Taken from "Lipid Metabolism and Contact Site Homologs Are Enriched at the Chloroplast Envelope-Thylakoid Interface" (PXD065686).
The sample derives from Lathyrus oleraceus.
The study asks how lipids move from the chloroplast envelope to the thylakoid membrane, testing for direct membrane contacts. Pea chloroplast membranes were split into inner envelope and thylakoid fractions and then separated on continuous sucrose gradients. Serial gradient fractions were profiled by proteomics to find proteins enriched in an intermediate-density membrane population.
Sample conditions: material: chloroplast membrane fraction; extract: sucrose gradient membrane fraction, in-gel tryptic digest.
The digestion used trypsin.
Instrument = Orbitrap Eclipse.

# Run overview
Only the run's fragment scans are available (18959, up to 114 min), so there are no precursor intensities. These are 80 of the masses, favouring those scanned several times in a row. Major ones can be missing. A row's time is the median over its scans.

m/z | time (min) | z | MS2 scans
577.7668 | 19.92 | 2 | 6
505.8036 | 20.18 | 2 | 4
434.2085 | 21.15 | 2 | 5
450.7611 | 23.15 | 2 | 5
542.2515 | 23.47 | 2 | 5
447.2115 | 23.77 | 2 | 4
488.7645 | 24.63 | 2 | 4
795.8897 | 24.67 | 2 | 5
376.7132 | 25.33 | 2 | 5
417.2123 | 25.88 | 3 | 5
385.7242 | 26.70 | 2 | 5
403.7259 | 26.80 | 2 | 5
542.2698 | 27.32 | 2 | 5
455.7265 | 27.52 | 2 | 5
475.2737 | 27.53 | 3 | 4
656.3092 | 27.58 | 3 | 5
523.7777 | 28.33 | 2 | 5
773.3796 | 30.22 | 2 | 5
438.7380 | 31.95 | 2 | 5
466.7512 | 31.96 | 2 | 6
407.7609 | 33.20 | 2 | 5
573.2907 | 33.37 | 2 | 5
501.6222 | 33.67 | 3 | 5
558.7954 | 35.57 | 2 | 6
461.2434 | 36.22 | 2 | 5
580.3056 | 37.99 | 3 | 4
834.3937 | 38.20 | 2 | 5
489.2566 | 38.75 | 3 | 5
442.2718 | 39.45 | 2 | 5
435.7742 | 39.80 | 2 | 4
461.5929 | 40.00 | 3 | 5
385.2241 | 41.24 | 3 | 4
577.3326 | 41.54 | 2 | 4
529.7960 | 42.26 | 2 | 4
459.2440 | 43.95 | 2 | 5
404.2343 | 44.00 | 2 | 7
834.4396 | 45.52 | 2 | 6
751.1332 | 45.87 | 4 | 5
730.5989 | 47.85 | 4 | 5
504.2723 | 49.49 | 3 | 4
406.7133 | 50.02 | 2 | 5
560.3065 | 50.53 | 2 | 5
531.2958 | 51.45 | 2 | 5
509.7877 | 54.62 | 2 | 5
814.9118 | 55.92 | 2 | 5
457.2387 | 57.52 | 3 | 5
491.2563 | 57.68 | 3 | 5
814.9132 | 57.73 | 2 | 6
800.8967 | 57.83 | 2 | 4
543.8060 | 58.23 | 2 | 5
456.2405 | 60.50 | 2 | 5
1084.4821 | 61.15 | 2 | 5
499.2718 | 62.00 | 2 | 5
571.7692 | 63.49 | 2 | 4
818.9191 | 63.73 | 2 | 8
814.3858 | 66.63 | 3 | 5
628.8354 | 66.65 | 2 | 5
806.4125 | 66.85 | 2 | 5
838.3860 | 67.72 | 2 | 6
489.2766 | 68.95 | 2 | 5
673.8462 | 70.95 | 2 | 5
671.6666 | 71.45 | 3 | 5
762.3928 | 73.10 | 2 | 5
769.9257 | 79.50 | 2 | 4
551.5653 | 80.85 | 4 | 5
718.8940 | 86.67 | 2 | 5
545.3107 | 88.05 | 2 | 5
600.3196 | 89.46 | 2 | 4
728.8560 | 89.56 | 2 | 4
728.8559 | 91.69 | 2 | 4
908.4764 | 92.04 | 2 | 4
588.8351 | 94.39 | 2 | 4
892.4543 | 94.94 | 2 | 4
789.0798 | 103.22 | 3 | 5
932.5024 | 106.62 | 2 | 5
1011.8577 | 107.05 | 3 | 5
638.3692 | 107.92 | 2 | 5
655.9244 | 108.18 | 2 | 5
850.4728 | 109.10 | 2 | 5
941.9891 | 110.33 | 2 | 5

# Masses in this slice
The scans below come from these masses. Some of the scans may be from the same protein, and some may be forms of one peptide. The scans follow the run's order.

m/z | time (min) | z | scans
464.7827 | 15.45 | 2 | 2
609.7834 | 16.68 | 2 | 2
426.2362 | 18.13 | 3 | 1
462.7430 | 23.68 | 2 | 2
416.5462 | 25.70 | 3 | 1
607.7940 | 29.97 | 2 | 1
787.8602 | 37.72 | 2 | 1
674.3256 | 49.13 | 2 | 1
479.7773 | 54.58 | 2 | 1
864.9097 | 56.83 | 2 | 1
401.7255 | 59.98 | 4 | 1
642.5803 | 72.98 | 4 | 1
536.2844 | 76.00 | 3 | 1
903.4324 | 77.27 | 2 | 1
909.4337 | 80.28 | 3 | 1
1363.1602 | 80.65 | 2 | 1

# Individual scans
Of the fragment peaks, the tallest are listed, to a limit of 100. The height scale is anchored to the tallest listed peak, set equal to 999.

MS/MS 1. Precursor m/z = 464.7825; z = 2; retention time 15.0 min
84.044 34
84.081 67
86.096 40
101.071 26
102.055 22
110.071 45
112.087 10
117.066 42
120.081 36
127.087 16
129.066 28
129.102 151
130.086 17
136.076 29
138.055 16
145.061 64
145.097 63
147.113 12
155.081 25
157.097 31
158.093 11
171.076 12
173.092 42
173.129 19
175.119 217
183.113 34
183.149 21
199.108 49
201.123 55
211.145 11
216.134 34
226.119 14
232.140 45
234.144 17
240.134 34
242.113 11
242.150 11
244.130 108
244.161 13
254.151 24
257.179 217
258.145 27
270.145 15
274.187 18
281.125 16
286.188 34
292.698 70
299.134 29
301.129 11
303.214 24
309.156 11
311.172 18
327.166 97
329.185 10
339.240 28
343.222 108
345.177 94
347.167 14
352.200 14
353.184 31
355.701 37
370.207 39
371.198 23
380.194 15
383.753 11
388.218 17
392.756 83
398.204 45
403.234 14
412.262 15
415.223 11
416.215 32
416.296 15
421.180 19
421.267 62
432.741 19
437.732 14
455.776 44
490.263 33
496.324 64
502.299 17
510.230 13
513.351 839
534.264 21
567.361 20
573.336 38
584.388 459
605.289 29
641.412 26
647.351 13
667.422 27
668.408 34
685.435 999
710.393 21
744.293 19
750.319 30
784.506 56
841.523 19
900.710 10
Candidate peptides:
1) SGVTAPIKR - 99%
Protein: Uncharacterized protein (KIW84_066526, A0A9D5ABA5)
Fragment ions: 175.12: y1 +R; 303.21: y2 +K; 416.30: y3 +I; 513.35: y4 +P; 257.18: y4++; 584.39: y5 +A; 292.70: y5++; 685.44: y6 +T; 343.22: y6++; 784.51: y7 +V; 392.76: y7++; 841.52: y8 +G; 421.27: y8++; 145.06: b2 +SG; 244.13: b3 +V; 345.18: b4 +T; 416.22: b5 +A; 158.09: y1-NH3; 286.19: y2-NH3; 496.32: y4-NH3; 567.36: y5-NH3; 667.42: y6-H2O; 668.41: y6-NH3; 383.75: y7-H2O++; 412.26: y8-H2O++; 226.12: b3-H2O; 327.17: b4-H2O; 398.20: b5-H2O; 117.07: a2; 216.13: a3; 388.22: a5; 455.78: precursor-H2O++; 129.10: int GV-CO; 145.10: int TA-CO; 155.08: int TA-H2O; 157.10: int GV; 173.09: int TA; 173.13: int VT-CO; 183.11: int VT-H2O; 183.15: int PI-CO; 201.12: int VT; 211.15: int PI; 240.13: int GVT-H2O; 258.15: int GVT; 270.15: int TAP; 329.19: int GVTA; 339.24: int PIK; 84.08: immonium K-NH3; 86.10: immonium L/I; 112.09: immonium R-NH3

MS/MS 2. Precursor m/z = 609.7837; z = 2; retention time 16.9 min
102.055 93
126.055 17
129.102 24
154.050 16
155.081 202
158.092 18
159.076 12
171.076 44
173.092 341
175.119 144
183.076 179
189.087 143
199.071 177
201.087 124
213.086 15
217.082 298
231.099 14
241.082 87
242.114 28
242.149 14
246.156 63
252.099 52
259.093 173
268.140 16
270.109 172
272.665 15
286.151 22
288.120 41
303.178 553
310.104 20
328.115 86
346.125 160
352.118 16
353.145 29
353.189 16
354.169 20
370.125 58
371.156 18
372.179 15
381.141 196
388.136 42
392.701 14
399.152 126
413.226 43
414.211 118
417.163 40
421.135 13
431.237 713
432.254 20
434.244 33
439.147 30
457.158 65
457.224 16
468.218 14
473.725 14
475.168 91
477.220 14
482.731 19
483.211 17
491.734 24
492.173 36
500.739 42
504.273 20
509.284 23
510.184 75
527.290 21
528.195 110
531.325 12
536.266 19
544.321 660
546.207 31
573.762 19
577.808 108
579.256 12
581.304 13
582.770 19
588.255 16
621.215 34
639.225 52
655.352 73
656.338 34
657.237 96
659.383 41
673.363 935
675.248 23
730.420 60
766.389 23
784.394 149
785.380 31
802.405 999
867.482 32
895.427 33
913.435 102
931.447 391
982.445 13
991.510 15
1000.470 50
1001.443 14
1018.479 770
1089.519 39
Candidate peptides:
1) EASEEEIQGAR - 99%
Protein: Protein CHAPERONE-LIKE PROTEIN OF POR1, chloroplastic (KIW84_042961, A0A9D4XCA9)
Fragment ions: 175.12: y1 +R; 246.16: y2 +A; 303.18: y3 +G; 431.24: y4 +Q; 544.32: y5 +I; 272.67: y5++; 673.36: y6 +E; 802.41: y7 +E; 931.45: y8 +E; 1018.48: y9 +S; 1089.52: y10 +A; 201.09: b2 +EA; 288.12: b3 +S; 417.16: b4 +E; 546.21: b5 +E; 675.25: b6 +E; 158.09: y1-NH3; 286.15: y3-NH3; 413.23: y4-H2O; 414.21: y4-NH3; 527.29: y5-NH3; 655.35: y6-H2O; 656.34: y6-NH3; 784.39: y7-H2O; 785.38: y7-NH3; 392.70: y7-H2O++; 913.44: y8-H2O; 457.22: y8-H2O++; 1000.47: y9-H2O; 500.74: y9-H2O++; 183.08: b2-H2O; 270.11: b3-H2O; 399.15: b4-H2O; 528.20: b5-H2O; 657.24: b6-H2O; 102.06: a1; 173.09: a2; 159.08: int AS; 189.09: int SE-CO; 199.07: int SE-H2O; 217.08: int SE; 231.10: int EE-CO; 241.08: int EE-H2O; 242.15: int IQ; 259.09: int EE; 328.12: int SEE-H2O; 346.13: int SEE; 354.17: int EEI-H2O; 370.13: int EEE-H2O; 372.18: int EEI; 388.14: int EEE; 475.17: int SEEE

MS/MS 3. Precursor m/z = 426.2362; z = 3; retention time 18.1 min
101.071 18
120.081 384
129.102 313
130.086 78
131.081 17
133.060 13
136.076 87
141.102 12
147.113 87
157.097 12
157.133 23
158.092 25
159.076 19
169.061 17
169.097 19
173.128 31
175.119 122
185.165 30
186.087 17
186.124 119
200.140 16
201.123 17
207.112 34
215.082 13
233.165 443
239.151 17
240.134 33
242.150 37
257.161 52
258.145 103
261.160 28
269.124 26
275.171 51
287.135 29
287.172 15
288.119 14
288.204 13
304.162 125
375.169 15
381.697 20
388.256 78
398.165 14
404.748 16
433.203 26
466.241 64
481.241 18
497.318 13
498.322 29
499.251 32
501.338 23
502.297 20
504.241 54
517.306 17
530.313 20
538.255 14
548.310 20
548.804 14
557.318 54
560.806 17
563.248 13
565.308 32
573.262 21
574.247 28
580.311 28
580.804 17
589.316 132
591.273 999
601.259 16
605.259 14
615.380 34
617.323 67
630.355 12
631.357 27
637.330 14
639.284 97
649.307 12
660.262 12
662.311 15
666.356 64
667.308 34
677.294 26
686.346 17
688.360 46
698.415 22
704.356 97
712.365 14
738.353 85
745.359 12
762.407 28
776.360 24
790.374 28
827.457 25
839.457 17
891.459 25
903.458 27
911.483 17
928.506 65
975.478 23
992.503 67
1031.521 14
Candidate peptides:
1) VGKTEM[+15.9949]NLLQK - 99%
Protein: Violaxanthin de-epoxidase (KIW84_030223, A0A9D4XP18)
Fragment ions: 147.11: y1 +K; 275.17: y2 +Q; 388.26: y3 +L; 501.34: y4 +L; 615.38: y5 +N; 891.46: y7 +EM[+15.9949]; 992.50: y8 +T; 560.81: y9++ +K; 589.32: y10++ +G; 157.10: b2 +VG; 258.15: b5++ +KTE; 662.31: b6 +M[+15.9949]; 776.36: b7 +N; 130.09: y1-NH3; 257.16: y2-H2O; 698.42: y6-CH4SO; 827.46: y7-CH4SO; 928.51: y8-CH4SO; 975.48: y8-NH3; 557.32: y10-CH4SO++; 580.31: y10-H2O++; 580.80: y10-NH3++; 712.37: b7-CH4SO; 129.10: a2; 287.17: int GKT; 375.17: int M[+15.9949]NL; 101.07: immonium Q
Likely interfering peptide: FISAEER (2+), giving 175.12: y1; 261.16: b2; 304.16: y2; 433.20: y3; 504.24: y4; 591.27: y5; 704.36: y6

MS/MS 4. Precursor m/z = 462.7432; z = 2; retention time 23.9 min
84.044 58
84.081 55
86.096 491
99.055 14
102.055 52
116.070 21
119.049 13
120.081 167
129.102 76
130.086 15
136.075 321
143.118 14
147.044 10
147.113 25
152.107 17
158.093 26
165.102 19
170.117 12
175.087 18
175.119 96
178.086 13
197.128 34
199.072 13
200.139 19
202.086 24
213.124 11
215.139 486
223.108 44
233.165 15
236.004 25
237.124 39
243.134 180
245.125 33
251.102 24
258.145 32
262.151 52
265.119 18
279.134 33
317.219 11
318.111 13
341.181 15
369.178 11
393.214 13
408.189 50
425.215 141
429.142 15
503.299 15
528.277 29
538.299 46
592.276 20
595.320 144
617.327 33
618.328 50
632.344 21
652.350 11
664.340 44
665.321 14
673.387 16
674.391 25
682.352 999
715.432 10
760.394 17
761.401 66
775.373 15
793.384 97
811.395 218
Candidate peptides:
1) LESGLYSR - 99%
Protein: AAA+ ATPase domain-containing protein (KIW84_050337, A0A9D5A987)
Fragment ions: 175.12: y1 +R; 262.15: y2 +S; 425.22: y3 +Y; 538.30: y4 +L; 595.32: y5 +G; 682.35: y6 +S; 811.40: y7 +E; 243.13: b2 +LE; 158.09: y1-NH3; 245.13: y2-NH3; 408.19: y3-NH3; 664.34: y6-H2O; 665.32: y6-NH3; 793.38: y7-H2O; 369.18: b4-H2O; 215.14: a2; 223.11: int YS-CO; 251.10: int YS; 258.15: int SGL; 84.04: immonium E-H2O; 86.10: immonium L/I; 102.06: immonium E; 136.08: immonium Y

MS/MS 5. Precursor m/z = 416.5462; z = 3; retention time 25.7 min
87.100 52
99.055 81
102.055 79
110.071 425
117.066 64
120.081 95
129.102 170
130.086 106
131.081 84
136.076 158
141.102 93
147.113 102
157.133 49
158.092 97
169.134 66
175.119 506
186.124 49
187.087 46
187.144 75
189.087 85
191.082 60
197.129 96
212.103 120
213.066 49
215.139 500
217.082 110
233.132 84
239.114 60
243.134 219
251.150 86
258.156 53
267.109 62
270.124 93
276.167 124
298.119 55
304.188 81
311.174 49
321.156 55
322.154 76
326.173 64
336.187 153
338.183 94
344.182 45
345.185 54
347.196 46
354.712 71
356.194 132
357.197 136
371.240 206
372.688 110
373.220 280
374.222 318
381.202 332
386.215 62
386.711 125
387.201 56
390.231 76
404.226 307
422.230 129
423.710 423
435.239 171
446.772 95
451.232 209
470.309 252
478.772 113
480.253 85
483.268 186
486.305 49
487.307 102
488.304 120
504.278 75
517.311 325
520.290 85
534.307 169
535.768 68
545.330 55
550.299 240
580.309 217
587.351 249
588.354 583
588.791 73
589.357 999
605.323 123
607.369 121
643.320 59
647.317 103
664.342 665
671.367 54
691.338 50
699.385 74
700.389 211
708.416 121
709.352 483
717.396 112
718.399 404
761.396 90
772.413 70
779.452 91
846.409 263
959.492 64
Candidate peptides:
1) GSM[+15.9949]LATHVLM[+15.9949]R - 90%
Protein: NTF2-like domain-containing protein (KIW84_064664, A0A9D4WEY6)
Fragment ions: 175.12: y1 +R; 322.15: y2 +M[+15.9949]; 435.24: y3 +L; 534.31: y4 +V; 671.37: y5 +H; 336.19: y5++; 772.41: y6 +T; 386.71: y6++; 422.23: y7++ +A; 478.77: y8++ +L; 158.09: y1-NH3; 258.16: y2-CH4SO; 371.24: y3-CH4SO; 470.31: y4-CH4SO; 607.37: y5-CH4SO; 304.19: y5-CH4SO++; 708.42: y6-CH4SO; 354.71: y6-CH4SO++; 779.45: y7-CH4SO; 390.23: y7-CH4SO++; 446.77: y8-CH4SO++; 117.07: a2; 110.07: immonium H
Likely interfering peptide: LETLPTR (2+), giving 243.13: b2; 276.17: y2; 344.18: b3; 373.22: y3; 486.31: y4; 587.35: y5

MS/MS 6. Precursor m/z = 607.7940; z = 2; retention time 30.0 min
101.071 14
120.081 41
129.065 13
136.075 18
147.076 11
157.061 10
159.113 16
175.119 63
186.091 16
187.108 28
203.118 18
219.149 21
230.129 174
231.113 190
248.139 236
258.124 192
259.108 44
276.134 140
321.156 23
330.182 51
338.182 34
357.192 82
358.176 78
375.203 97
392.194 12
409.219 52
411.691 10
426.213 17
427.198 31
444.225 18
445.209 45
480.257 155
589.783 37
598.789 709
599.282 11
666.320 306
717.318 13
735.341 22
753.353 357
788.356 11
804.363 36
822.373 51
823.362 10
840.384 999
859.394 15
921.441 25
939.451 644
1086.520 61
Candidate peptides:
1) QFVSSGEAAYR - 99%
Protein: Uncharacterized protein (KIW84_066526, A0A9D5ABA5)
Fragment ions: 175.12: y1 +R; 338.18: y2 +Y; 409.22: y3 +A; 480.26: y4 +A; 666.32: y6 +GE; 753.35: y7 +S; 840.38: y8 +S; 939.45: y9 +V; 1086.52: y10 +F; 276.13: b2 +QF; 375.20: b3 +V; 321.16: y2-NH3; 392.19: y3-NH3; 822.37: y8-H2O; 823.36: y8-NH3; 411.69: y8-H2O++; 921.44: y9-H2O; 258.12: b2-H2O; 259.11: b2-NH3; 357.19: b3-H2O; 358.18: b3-NH3; 444.23: b4-H2O; 445.21: b4-NH3; 717.32: b7-H2O; 788.36: b8-H2O; 859.39: b9-H2O; 101.07: a1; 248.14: a2; 598.79: precursor-H2O++; 599.28: precursor-NH3++; 159.11: int VS-CO; 187.11: int VS; 120.08: immonium F; 136.08: immonium Y

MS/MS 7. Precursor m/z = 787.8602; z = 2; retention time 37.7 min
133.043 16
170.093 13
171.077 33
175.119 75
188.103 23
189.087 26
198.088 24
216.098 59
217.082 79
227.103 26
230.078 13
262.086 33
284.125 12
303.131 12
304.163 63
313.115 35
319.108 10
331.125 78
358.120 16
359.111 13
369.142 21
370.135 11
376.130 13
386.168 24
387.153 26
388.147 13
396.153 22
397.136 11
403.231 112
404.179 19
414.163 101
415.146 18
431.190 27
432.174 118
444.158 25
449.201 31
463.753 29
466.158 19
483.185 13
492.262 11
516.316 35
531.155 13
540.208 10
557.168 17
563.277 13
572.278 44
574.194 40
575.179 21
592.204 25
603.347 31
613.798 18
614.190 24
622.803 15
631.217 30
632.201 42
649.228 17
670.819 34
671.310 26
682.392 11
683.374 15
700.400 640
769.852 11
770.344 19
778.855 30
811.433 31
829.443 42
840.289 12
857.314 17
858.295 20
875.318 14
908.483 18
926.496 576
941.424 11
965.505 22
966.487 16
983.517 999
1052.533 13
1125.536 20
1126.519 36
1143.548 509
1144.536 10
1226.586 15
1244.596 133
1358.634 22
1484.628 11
Candidate peptides:
1) TDNTC[+57.0215]GPEPSIVER - 99%
Protein: Violaxanthin de-epoxidase (KIW84_030223, A0A9D4XP18)
Fragment ions: 175.12: y1 +R; 304.16: y2 +E; 403.23: y3 +V; 516.32: y4 +I; 603.35: y5 +S; 700.40: y6 +P; 829.44: y7 +E; 926.50: y8 +P; 463.75: y8++; 983.52: y9 +G; 492.26: y9++; 1143.55: y10 +C[+57.0215]; 572.28: y10++; 1244.60: y11 +T; 622.80: y11++; 1358.63: y12 +N; 217.08: b2 +TD; 331.13: b3 +N; 432.17: b4 +T; 592.20: b5 +C[+57.0215]; 649.23: b6 +G; 875.32: b8 +PE; 682.39: y6-H2O; 683.37: y6-NH3; 811.43: y7-H2O; 908.48: y8-H2O; 965.51: y9-H2O; 966.49: y9-NH3; 1125.54: y10-H2O; 1126.52: y10-NH3; 563.28: y10-H2O++; 1226.59: y11-H2O; 613.80: y11-H2O++; 670.82: y12-H2O++; 671.31: y12-NH3++; 313.12: b3-H2O; 414.16: b4-H2O; 415.15: b4-NH3; 574.19: b5-H2O; 575.18: b5-NH3; 631.22: b6-H2O; 632.20: b6-NH3; 857.31: b8-H2O; 858.30: b8-NH3; 189.09: a2; 303.13: a3; 404.18: a4; 778.86: precursor-H2O++; 188.10: int NT-CO; 198.09: int NT-H2O; 216.10: int NT; 227.10: int PE; 230.08: int DN; 262.09: int TC[+57.0215]; 284.13: int GPE; 319.11: int TC[+57.0215]G; 358.12: int NTC[+57.0215]-H2O; 376.13: int NTC[+57.0215]; 444.16: int C[+57.0215]GPE; 133.04: immonium C(cam)

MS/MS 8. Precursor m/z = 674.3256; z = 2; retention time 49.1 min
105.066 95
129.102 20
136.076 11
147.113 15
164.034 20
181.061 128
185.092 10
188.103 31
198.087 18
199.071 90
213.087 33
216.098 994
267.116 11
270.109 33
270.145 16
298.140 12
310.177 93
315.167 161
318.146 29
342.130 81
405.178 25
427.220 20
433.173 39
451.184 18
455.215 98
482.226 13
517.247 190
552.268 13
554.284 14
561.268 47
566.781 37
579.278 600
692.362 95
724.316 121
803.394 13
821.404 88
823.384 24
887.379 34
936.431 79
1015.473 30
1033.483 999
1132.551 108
Candidate peptides:
1) SQVPDELPGDYK - 99%
Protein: Uncharacterized protein (KIW84_062084, A0A9D5A360)
Fragment ions: 147.11: y1 +K; 310.18: y2 +Y; 482.23: y4 +GD; 579.28: y5 +P; 692.36: y6 +L; 821.40: y7 +E; 936.43: y8 +D; 1033.48: y9 +P; 517.25: y9++; 1132.55: y10 +V; 566.78: y10++; 216.10: b2 +SQ; 315.17: b3 +V; 129.10: y1-H2O; 561.27: y5-H2O; 803.39: y7-H2O; 1015.47: y9-H2O; 198.09: b2-H2O; 199.07: b2-NH3; 298.14: b3-NH3; 188.10: a2; 185.09: int PD-CO; 213.09: int PD; 270.11: int PGD; 342.13: int PDE; 433.17: int PGDY; 455.22: int PDEL; 552.27: int PDELP; 136.08: immonium Y

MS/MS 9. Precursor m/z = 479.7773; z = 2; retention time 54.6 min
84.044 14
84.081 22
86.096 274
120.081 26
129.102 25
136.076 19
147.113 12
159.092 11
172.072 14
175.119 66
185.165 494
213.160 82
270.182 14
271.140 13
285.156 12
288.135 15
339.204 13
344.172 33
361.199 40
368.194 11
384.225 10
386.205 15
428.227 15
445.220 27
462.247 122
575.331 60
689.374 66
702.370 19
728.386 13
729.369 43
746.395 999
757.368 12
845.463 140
Candidate peptides:
1) LVGNITWR - 99%
Protein: Violaxanthin de-epoxidase (KIW84_030223, A0A9D4XP18)
Fragment ions: 175.12: y1 +R; 361.20: y2 +W; 462.25: y3 +T; 575.33: y4 +I; 689.37: y5 +N; 746.40: y6 +G; 845.46: y7 +V; 213.16: b2 +LV; 270.18: b3 +G; 384.23: b4 +N; 344.17: y2-NH3; 445.22: y3-NH3; 728.39: y6-H2O; 729.37: y6-NH3; 185.17: a2; 172.07: int GN; 271.14: int VGN; 285.16: int GNI; 288.14: int TW; 386.21: int GNIT; 86.10: immonium L/I; 159.09: immonium W

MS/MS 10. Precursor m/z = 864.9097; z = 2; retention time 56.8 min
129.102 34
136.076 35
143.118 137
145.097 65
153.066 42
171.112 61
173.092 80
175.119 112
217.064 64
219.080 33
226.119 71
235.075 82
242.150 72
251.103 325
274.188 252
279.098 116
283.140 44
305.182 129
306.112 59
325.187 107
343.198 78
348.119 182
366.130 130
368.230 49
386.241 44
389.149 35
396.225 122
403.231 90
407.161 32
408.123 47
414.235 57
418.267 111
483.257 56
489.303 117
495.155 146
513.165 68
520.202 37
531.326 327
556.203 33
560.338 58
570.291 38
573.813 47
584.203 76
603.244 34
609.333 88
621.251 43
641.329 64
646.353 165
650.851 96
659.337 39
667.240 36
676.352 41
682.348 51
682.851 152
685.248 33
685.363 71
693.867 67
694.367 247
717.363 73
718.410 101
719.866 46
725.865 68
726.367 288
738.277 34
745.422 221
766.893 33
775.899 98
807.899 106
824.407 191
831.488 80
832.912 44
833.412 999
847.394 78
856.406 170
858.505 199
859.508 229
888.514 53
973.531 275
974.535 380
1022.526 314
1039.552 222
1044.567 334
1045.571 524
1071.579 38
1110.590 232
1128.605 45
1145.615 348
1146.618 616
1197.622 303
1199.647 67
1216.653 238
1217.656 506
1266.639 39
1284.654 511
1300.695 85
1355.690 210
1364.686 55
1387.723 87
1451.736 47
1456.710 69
Candidate peptides:
1) DYSM[+15.9949]ATADIVDKEVR - 99%
Protein: AAA+ ATPase domain-containing protein (KIW84_050337, A0A9D5A987)
Fragment ions: 175.12: y1 +R; 274.19: y2 +V; 403.23: y3 +E; 531.33: y4 +K; 646.35: y5 +D; 745.42: y6 +V; 858.51: y7 +I; 973.53: y8 +D; 1044.57: y9 +A; 1145.62: y10 +T; 1216.65: y11 +A; 682.35: y12++ +M[+15.9949]; 725.87: y13++ +S; 279.10: b2 +DY; 366.13: b3 +S; 513.17: b4 +M[+15.9949]; 584.20: b5 +A; 685.25: b6 +T; 693.87: y13-CH4SO++; 348.12: b3-H2O; 495.16: b4-H2O; 520.20: b5-CH4SO; 621.25: b6-CH4SO; 667.24: b6-H2O; 738.28: b7-H2O; 251.10: a2; 832.91: precursor-CH4SO++; 306.11: int SM[+15.9949]A; 343.20: int VDK; 407.16: int SM[+15.9949]AT; 136.08: immonium Y

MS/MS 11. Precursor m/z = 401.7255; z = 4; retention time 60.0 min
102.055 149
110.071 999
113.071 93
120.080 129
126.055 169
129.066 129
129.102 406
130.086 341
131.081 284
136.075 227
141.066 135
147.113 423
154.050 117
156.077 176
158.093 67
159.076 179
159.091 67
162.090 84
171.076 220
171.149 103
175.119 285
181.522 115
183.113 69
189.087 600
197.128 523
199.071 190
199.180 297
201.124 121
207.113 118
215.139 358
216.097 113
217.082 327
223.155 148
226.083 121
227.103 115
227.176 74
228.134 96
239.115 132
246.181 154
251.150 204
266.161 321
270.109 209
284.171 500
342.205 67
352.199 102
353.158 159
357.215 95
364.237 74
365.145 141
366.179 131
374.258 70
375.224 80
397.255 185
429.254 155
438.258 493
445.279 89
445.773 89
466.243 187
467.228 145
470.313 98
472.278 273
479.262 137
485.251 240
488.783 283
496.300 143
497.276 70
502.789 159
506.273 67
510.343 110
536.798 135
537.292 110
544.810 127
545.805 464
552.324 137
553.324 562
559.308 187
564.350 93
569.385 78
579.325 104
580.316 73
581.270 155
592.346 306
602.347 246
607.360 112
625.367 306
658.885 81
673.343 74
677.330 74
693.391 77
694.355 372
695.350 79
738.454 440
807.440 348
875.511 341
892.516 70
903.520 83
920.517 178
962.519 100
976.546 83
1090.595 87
Candidate peptides:
1) ASEIINTHIDILHK - 99%
Protein: AAA+ ATPase domain-containing protein (KIW84_050337, A0A9D5A987)
Fragment ions: 147.11: y1 +K; 284.17: y2 +H; 397.26: y3 +L; 510.34: y4 +I; 625.37: y5 +D; 738.45: y6 +I; 875.51: y7 +H; 438.26: y7++; 976.55: y8 +T; 488.78: y8++; 1090.60: y9 +N; 545.81: y9++; 602.35: y10++ +I; 658.89: y11++ +I; 159.08: b2 +AS; 129.10: y1-H2O; 130.09: y1-NH3; 266.16: y2-H2O; 607.36: y5-H2O; 429.25: y7-H2O++; 536.80: y9-H2O++; 537.29: y9-NH3++; 141.07: b2-H2O; 270.11: b3-H2O; 131.08: a2; 352.20: int THI; 353.16: int NTH; 366.18: int HID; 466.24: int INTH; 467.23: int THID; 479.26: int HIDI; 102.06: immonium E; 110.07: immonium H

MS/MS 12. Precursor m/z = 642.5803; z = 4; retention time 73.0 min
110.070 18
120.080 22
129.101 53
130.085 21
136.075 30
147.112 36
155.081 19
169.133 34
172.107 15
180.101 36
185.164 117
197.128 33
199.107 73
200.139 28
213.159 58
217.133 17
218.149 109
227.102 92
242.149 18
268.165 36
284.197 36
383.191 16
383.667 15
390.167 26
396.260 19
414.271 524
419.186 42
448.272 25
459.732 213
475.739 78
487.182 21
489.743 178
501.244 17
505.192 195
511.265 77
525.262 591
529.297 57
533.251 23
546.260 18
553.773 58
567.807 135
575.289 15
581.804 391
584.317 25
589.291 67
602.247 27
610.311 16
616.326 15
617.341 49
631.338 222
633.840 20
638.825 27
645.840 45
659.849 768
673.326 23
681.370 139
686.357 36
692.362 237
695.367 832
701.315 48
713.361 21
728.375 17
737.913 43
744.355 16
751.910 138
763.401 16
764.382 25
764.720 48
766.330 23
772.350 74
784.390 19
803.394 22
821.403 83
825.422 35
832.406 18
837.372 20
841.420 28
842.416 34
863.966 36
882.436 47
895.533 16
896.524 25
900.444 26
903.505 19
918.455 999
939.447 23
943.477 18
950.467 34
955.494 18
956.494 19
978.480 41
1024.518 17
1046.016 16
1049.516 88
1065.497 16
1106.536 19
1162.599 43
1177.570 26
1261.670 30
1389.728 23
Candidate peptides:
1) LVAYHEAGHALVGALM[+15.9949]PEYDPVAK - 99%
Protein: AAA+ ATPase domain-containing protein (KIW84_050337, A0A9D5A987)
Fragment ions: 147.11: y1 +K; 218.15: y2 +A; 414.27: y4 +PV; 529.30: y5 +D; 692.36: y6 +Y; 821.40: y7 +E; 918.46: y8 +P; 459.73: y8++; 1065.50: y9 +M[+15.9949]; 533.25: y9++; 213.16: b2 +LV; 284.20: b3 +A; 584.32: b5 +YH; 713.36: b6 +E; 841.42: b8 +AG; 978.48: b9 +H; 489.74: b9++; 1049.52: b10 +A; 525.26: b10++; 1162.60: b11 +L; 581.80: b11++; 1261.67: b12 +V; 631.34: b12++; 659.85: b13++ +G; 1389.73: b14 +A; 695.37: b14++; 751.91: b15++ +L; 825.42: b16++ +M[+15.9949]; 129.10: y1-H2O; 130.09: y1-NH3; 200.14: y2-H2O; 396.26: y4-H2O; 803.39: y7-H2O; 900.44: y8-H2O; 686.36: b14-H2O++; 185.16: a2; 169.13: int PV-CO; 197.13: int PV; 199.11: int PE-CO; 227.10: int PE; 242.15: int GAL; 268.17: int PVA; 383.19: int DPVA; 390.17: int PEY; 505.19: int PEYD; 602.25: int PEYDP; 701.32: int PEYDPV; 110.07: immonium H; 136.08: immonium Y

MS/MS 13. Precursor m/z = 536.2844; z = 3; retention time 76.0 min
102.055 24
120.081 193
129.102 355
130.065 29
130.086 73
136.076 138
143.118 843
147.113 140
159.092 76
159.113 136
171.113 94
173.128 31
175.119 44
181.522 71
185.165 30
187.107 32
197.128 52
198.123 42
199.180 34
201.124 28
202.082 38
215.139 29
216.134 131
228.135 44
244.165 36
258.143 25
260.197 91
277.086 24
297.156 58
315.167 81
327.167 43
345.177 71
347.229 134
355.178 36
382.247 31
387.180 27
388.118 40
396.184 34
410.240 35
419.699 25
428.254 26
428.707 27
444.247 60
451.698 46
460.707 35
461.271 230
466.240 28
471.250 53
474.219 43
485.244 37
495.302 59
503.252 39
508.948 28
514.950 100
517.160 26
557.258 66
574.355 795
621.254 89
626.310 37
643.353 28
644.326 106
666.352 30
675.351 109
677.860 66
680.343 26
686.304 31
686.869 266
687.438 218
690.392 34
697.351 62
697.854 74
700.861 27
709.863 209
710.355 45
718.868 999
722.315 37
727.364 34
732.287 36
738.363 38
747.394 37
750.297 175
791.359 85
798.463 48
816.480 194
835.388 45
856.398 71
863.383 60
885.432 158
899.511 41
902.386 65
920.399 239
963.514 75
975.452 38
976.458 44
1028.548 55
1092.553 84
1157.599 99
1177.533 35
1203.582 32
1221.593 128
Candidate peptides:
1) GLSKEEM[+15.9949]EILNSLK - 99%
Protein: Violaxanthin de-epoxidase (KIW84_030223, A0A9D4XP18)
Fragment ions: 147.11: y1 +K; 260.20: y2 +L; 347.23: y3 +S; 461.27: y4 +N; 574.36: y5 +L; 687.44: y6 +I; 816.48: y7 +E; 963.51: y8 +M[+15.9949]; 1092.55: y9 +E; 1221.59: y10 +E; 675.35: y11++ +K; 718.87: y12++ +S; 171.11: b2 +GL; 258.14: b3 +S; 644.33: b6 +KEE; 791.36: b7 +M[+15.9949]; 396.18: b7++; 920.40: b8 +E; 460.71: b8++; 129.10: y1-H2O; 130.09: y1-NH3; 444.25: y4-NH3; 798.46: y7-H2O; 1157.60: y10-CH4SO; 1203.58: y10-H2O; 643.35: y11-CH4SO++; 666.35: y11-H2O++; 686.87: y12-CH4SO++; 709.86: y12-H2O++; 710.36: y12-NH3++; 626.31: b6-H2O; 727.36: b7-CH4SO; 387.18: b7-H2O++; 856.40: b8-CH4SO; 902.39: b8-H2O; 451.70: b8-H2O++; 143.12: a2; 514.95: precursor-CH4SO+++; 173.13: int LS-CO; 198.12: int SK-H2O; 201.12: int LS; 202.08: int NS; 216.13: int SK; 228.14: int LN; 277.09: int EM[+15.9949]; 297.16: int LNS-H2O; 315.17: int LNS; 327.17: int SKE-H2O; 345.18: int SKE; 474.22: int SKEE; 503.25: int M[+15.9949]EIL; 102.06: immonium E

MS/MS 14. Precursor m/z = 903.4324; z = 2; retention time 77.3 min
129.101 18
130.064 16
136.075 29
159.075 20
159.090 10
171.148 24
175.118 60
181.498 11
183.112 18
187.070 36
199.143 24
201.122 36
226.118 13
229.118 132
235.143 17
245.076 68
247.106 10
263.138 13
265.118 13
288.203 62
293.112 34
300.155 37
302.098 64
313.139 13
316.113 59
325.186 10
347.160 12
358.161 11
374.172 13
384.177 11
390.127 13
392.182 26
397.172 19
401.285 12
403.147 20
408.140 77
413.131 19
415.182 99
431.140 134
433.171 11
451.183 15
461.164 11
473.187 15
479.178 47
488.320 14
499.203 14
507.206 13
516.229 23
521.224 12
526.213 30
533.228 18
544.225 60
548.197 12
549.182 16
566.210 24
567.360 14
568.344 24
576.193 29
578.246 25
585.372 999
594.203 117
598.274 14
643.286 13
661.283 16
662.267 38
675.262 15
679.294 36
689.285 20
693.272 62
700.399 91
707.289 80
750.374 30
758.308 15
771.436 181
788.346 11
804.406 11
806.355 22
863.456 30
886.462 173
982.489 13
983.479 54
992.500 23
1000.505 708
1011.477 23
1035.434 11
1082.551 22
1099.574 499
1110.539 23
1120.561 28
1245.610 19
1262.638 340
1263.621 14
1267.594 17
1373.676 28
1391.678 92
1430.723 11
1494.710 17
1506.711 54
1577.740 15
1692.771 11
Candidate peptides:
1) IDADEYVNDADPSILR - 99%
Protein: Uncharacterized protein (KIW84_062084, A0A9D5A360)
Fragment ions: 175.12: y1 +R; 288.20: y2 +L; 401.29: y3 +I; 488.32: y4 +S; 585.37: y5 +P; 700.40: y6 +D; 771.44: y7 +A; 886.46: y8 +D; 1000.51: y9 +N; 1099.57: y10 +V; 1262.64: y11 +Y; 1391.68: y12 +E; 1506.71: y13 +D; 1577.74: y14 +A; 1692.77: y15 +D; 229.12: b2 +ID; 300.16: b3 +A; 415.18: b4 +D; 544.23: b5 +E; 707.29: b6 +Y; 806.36: b7 +V; 1035.43: b9 +ND; 567.36: y5-H2O; 568.34: y5-NH3; 982.49: y9-H2O; 983.48: y9-NH3; 1082.55: y10-NH3; 1245.61: y11-NH3; 1373.68: y12-H2O; 397.17: b4-H2O; 526.21: b5-H2O; 788.35: b7-H2O; 201.12: a2; 516.23: a5; 679.29: a6; 159.08: int DA-CO; 187.07: int DA; 235.14: int YV-CO; 245.08: int DE; 263.14: int YV; 265.12: int EY-CO; 293.11: int EY; 302.10: int DAD; 316.11: int ADE; 374.17: int EYV-H2O; 390.13: int DEY-H2O; 392.18: int EYV; 408.14: int DEY; 431.14: int DADE; 479.18: int ADEY; 507.21: int DEYV; 136.08: immonium Y

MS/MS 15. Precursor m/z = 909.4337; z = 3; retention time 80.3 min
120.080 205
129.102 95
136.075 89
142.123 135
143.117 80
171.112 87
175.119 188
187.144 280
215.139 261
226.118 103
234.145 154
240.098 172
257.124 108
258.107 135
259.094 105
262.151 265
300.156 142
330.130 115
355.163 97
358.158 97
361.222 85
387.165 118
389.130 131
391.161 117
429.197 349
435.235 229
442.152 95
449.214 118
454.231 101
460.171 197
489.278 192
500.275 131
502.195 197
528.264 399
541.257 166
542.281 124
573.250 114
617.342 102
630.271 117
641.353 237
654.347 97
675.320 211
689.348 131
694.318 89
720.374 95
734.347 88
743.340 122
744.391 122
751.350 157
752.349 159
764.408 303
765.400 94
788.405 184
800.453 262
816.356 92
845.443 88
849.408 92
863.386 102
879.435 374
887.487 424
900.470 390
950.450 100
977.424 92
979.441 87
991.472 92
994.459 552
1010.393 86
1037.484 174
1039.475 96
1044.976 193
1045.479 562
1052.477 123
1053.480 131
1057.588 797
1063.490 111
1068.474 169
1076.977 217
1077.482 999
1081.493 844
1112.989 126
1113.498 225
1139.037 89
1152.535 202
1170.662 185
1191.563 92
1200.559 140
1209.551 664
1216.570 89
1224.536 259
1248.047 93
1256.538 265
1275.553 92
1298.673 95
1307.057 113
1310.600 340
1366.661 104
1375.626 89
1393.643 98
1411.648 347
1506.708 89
Candidate peptides:
1) VAEEVIFGQENVTTGASN[+0.9840]DFQQVSR - 99%
Protein: AAA+ ATPase domain-containing protein (KIW84_050337, A0A9D5A987)
Fragment ions: 175.12: y1 +R; 262.15: y2 +S; 361.22: y3 +V; 489.28: y4 +Q; 617.34: y5 +Q; 764.41: y6 +F; 879.44: y7 +D; 994.46: y8 +N[+0.9840]; 1081.49: y9 +S; 541.26: y9++; 1152.54: y10 +A; 1209.55: y11 +G; 1310.60: y12 +T; 1411.65: y13 +T; 171.11: b2 +VA; 300.16: b3 +E; 429.20: b4 +E; 528.26: b5 +V; 641.35: b6 +I; 845.44: b8 +FG; 977.42: y8-NH3; 1063.49: y9-H2O; 1393.64: y13-H2O; 143.12: a2; 500.28: a5; 330.13: int AEE; 389.13: int ASN[+0.9840]D; 391.16: int DFQ; 120.08: immonium F

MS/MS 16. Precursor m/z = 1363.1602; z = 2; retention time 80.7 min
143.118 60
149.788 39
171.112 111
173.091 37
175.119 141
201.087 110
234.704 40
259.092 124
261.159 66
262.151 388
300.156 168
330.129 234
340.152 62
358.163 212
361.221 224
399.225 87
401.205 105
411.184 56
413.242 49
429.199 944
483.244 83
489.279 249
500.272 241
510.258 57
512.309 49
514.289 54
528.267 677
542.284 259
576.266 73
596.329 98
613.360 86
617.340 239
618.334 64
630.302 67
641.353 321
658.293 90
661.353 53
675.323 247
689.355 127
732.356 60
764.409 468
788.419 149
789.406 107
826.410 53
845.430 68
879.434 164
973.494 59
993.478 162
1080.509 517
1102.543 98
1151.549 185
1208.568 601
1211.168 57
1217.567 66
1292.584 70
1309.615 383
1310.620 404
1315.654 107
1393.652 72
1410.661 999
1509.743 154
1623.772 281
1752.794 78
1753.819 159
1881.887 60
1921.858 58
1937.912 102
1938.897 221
Relative to scan 15, the neutral mass is about 0.97 Da lighter. Shared peaks include that scan's b6, y1, y2, y3, y4, y5, y6 and y7. Shifted by that mass: that scan's y8 to 993.48, y9 to 1080.51, y10 to 1151.55, y11 to 1208.57, y12 to 1309.62.
Candidate peptides:
1) VAEEVIFGQENVTTGASNDFQQVSR - 99%
Protein: AAA+ ATPase domain-containing protein (KIW84_050337, A0A9D5A987)
Fragment ions: 175.12: y1 +R; 262.15: y2 +S; 361.22: y3 +V; 489.28: y4 +Q; 617.34: y5 +Q; 764.41: y6 +F; 879.43: y7 +D; 993.48: y8 +N; 1080.51: y9 +S; 1151.55: y10 +A; 1208.57: y11 +G; 1309.62: y12 +T; 1410.66: y13 +T; 1509.74: y14 +V; 1623.77: y15 +N; 1937.91: y18 +GQE; 171.11: b2 +VA; 300.16: b3 +E; 429.20: b4 +E; 528.27: b5 +V; 641.35: b6 +I; 788.42: b7 +F; 973.49: b9 +GQ; 1102.54: b10 +E; 1315.65: b12 +NV; 1292.58: y12-NH3; 411.18: b4-H2O; 510.26: b5-H2O; 143.12: a2; 401.21: a4; 500.27: a5; 613.36: a6; 173.09: int AE-CO; 201.09: int AE; 259.09: int EE; 261.16: int IF; 330.13: int AEE; 340.15: int EEV-H2O; 358.16: int EEV; 1310.62: y12 M+1

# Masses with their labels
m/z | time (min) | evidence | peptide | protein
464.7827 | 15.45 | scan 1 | SGVTAPIKR | Uncharacterized protein (A0A9D5ABA5)
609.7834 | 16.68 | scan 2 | EASEEEIQGAR | Protein CHAPERONE-LIKE PROTEIN OF POR1, chloroplastic (A0A9D4XCA9)
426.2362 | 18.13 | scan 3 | VGKTEM[+15.9949]NLLQK | Violaxanthin de-epoxidase (A0A9D4XP18)
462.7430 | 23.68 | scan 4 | LESGLYSR | AAA+ ATPase domain-containing protein (A0A9D5A987)
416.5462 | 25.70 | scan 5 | GSM[+15.9949]LATHVLM[+15.9949]R | NTF2-like domain-containing protein (A0A9D4WEY6)
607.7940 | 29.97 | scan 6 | QFVSSGEAAYR | Uncharacterized protein (A0A9D5ABA5)
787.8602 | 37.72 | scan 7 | TDNTC[+57.0215]GPEPSIVER | Violaxanthin de-epoxidase (A0A9D4XP18)
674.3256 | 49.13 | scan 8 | SQVPDELPGDYK | Uncharacterized protein (A0A9D5A360)
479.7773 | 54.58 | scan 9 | LVGNITWR | Violaxanthin de-epoxidase (A0A9D4XP18)
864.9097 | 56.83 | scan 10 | DYSM[+15.9949]ATADIVDKEVR | AAA+ ATPase domain-containing protein (A0A9D5A987)
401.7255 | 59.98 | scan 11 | ASEIINTHIDILHK | AAA+ ATPase domain-containing protein (A0A9D5A987)
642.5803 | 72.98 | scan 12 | LVAYHEAGHALVGALM[+15.9949]PEYDPVAK | AAA+ ATPase domain-containing protein (A0A9D5A987)
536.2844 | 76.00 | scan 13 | GLSKEEM[+15.9949]EILNSLK | Violaxanthin de-epoxidase (A0A9D4XP18)
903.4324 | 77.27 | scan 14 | IDADEYVNDADPSILR | Uncharacterized protein (A0A9D5A360)
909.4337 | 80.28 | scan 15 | VAEEVIFGQENVTTGASN[+0.9840]DFQQVSR | AAA+ ATPase domain-containing protein (A0A9D5A987)
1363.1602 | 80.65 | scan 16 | VAEEVIFGQENVTTGASNDFQQVSR | AAA+ ATPase domain-containing protein (A0A9D5A987)

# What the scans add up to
- Scans 1 and 6: 2 peptides of Uncharacterized protein (KIW84_066526, A0A9D5ABA5). These scans cover residues 80-90 and 174-182 of its 426 residues.
- Scans 3, 7, 9 and 13: 4 peptides of Violaxanthin de-epoxidase (KIW84_030223, A0A9D4XP18). These scans cover residues 253-260, 367-380, 406-416 and 434-447 of its 467 residues.
- Scans 4, 10, 11, 12, 15 and 16: 5 peptides of AAA+ ATPase domain-containing protein (KIW84_050337, A0A9D5A987). These scans cover residues 517-540, 562-569, 584-608, 646-660 and 670-683 of its 713 residues.
- Scans 8 and 14: 2 peptides of Uncharacterized protein (KIW84_062084, A0A9D5A360). These scans cover residues 39-54 and 149-160 of its 272 residues.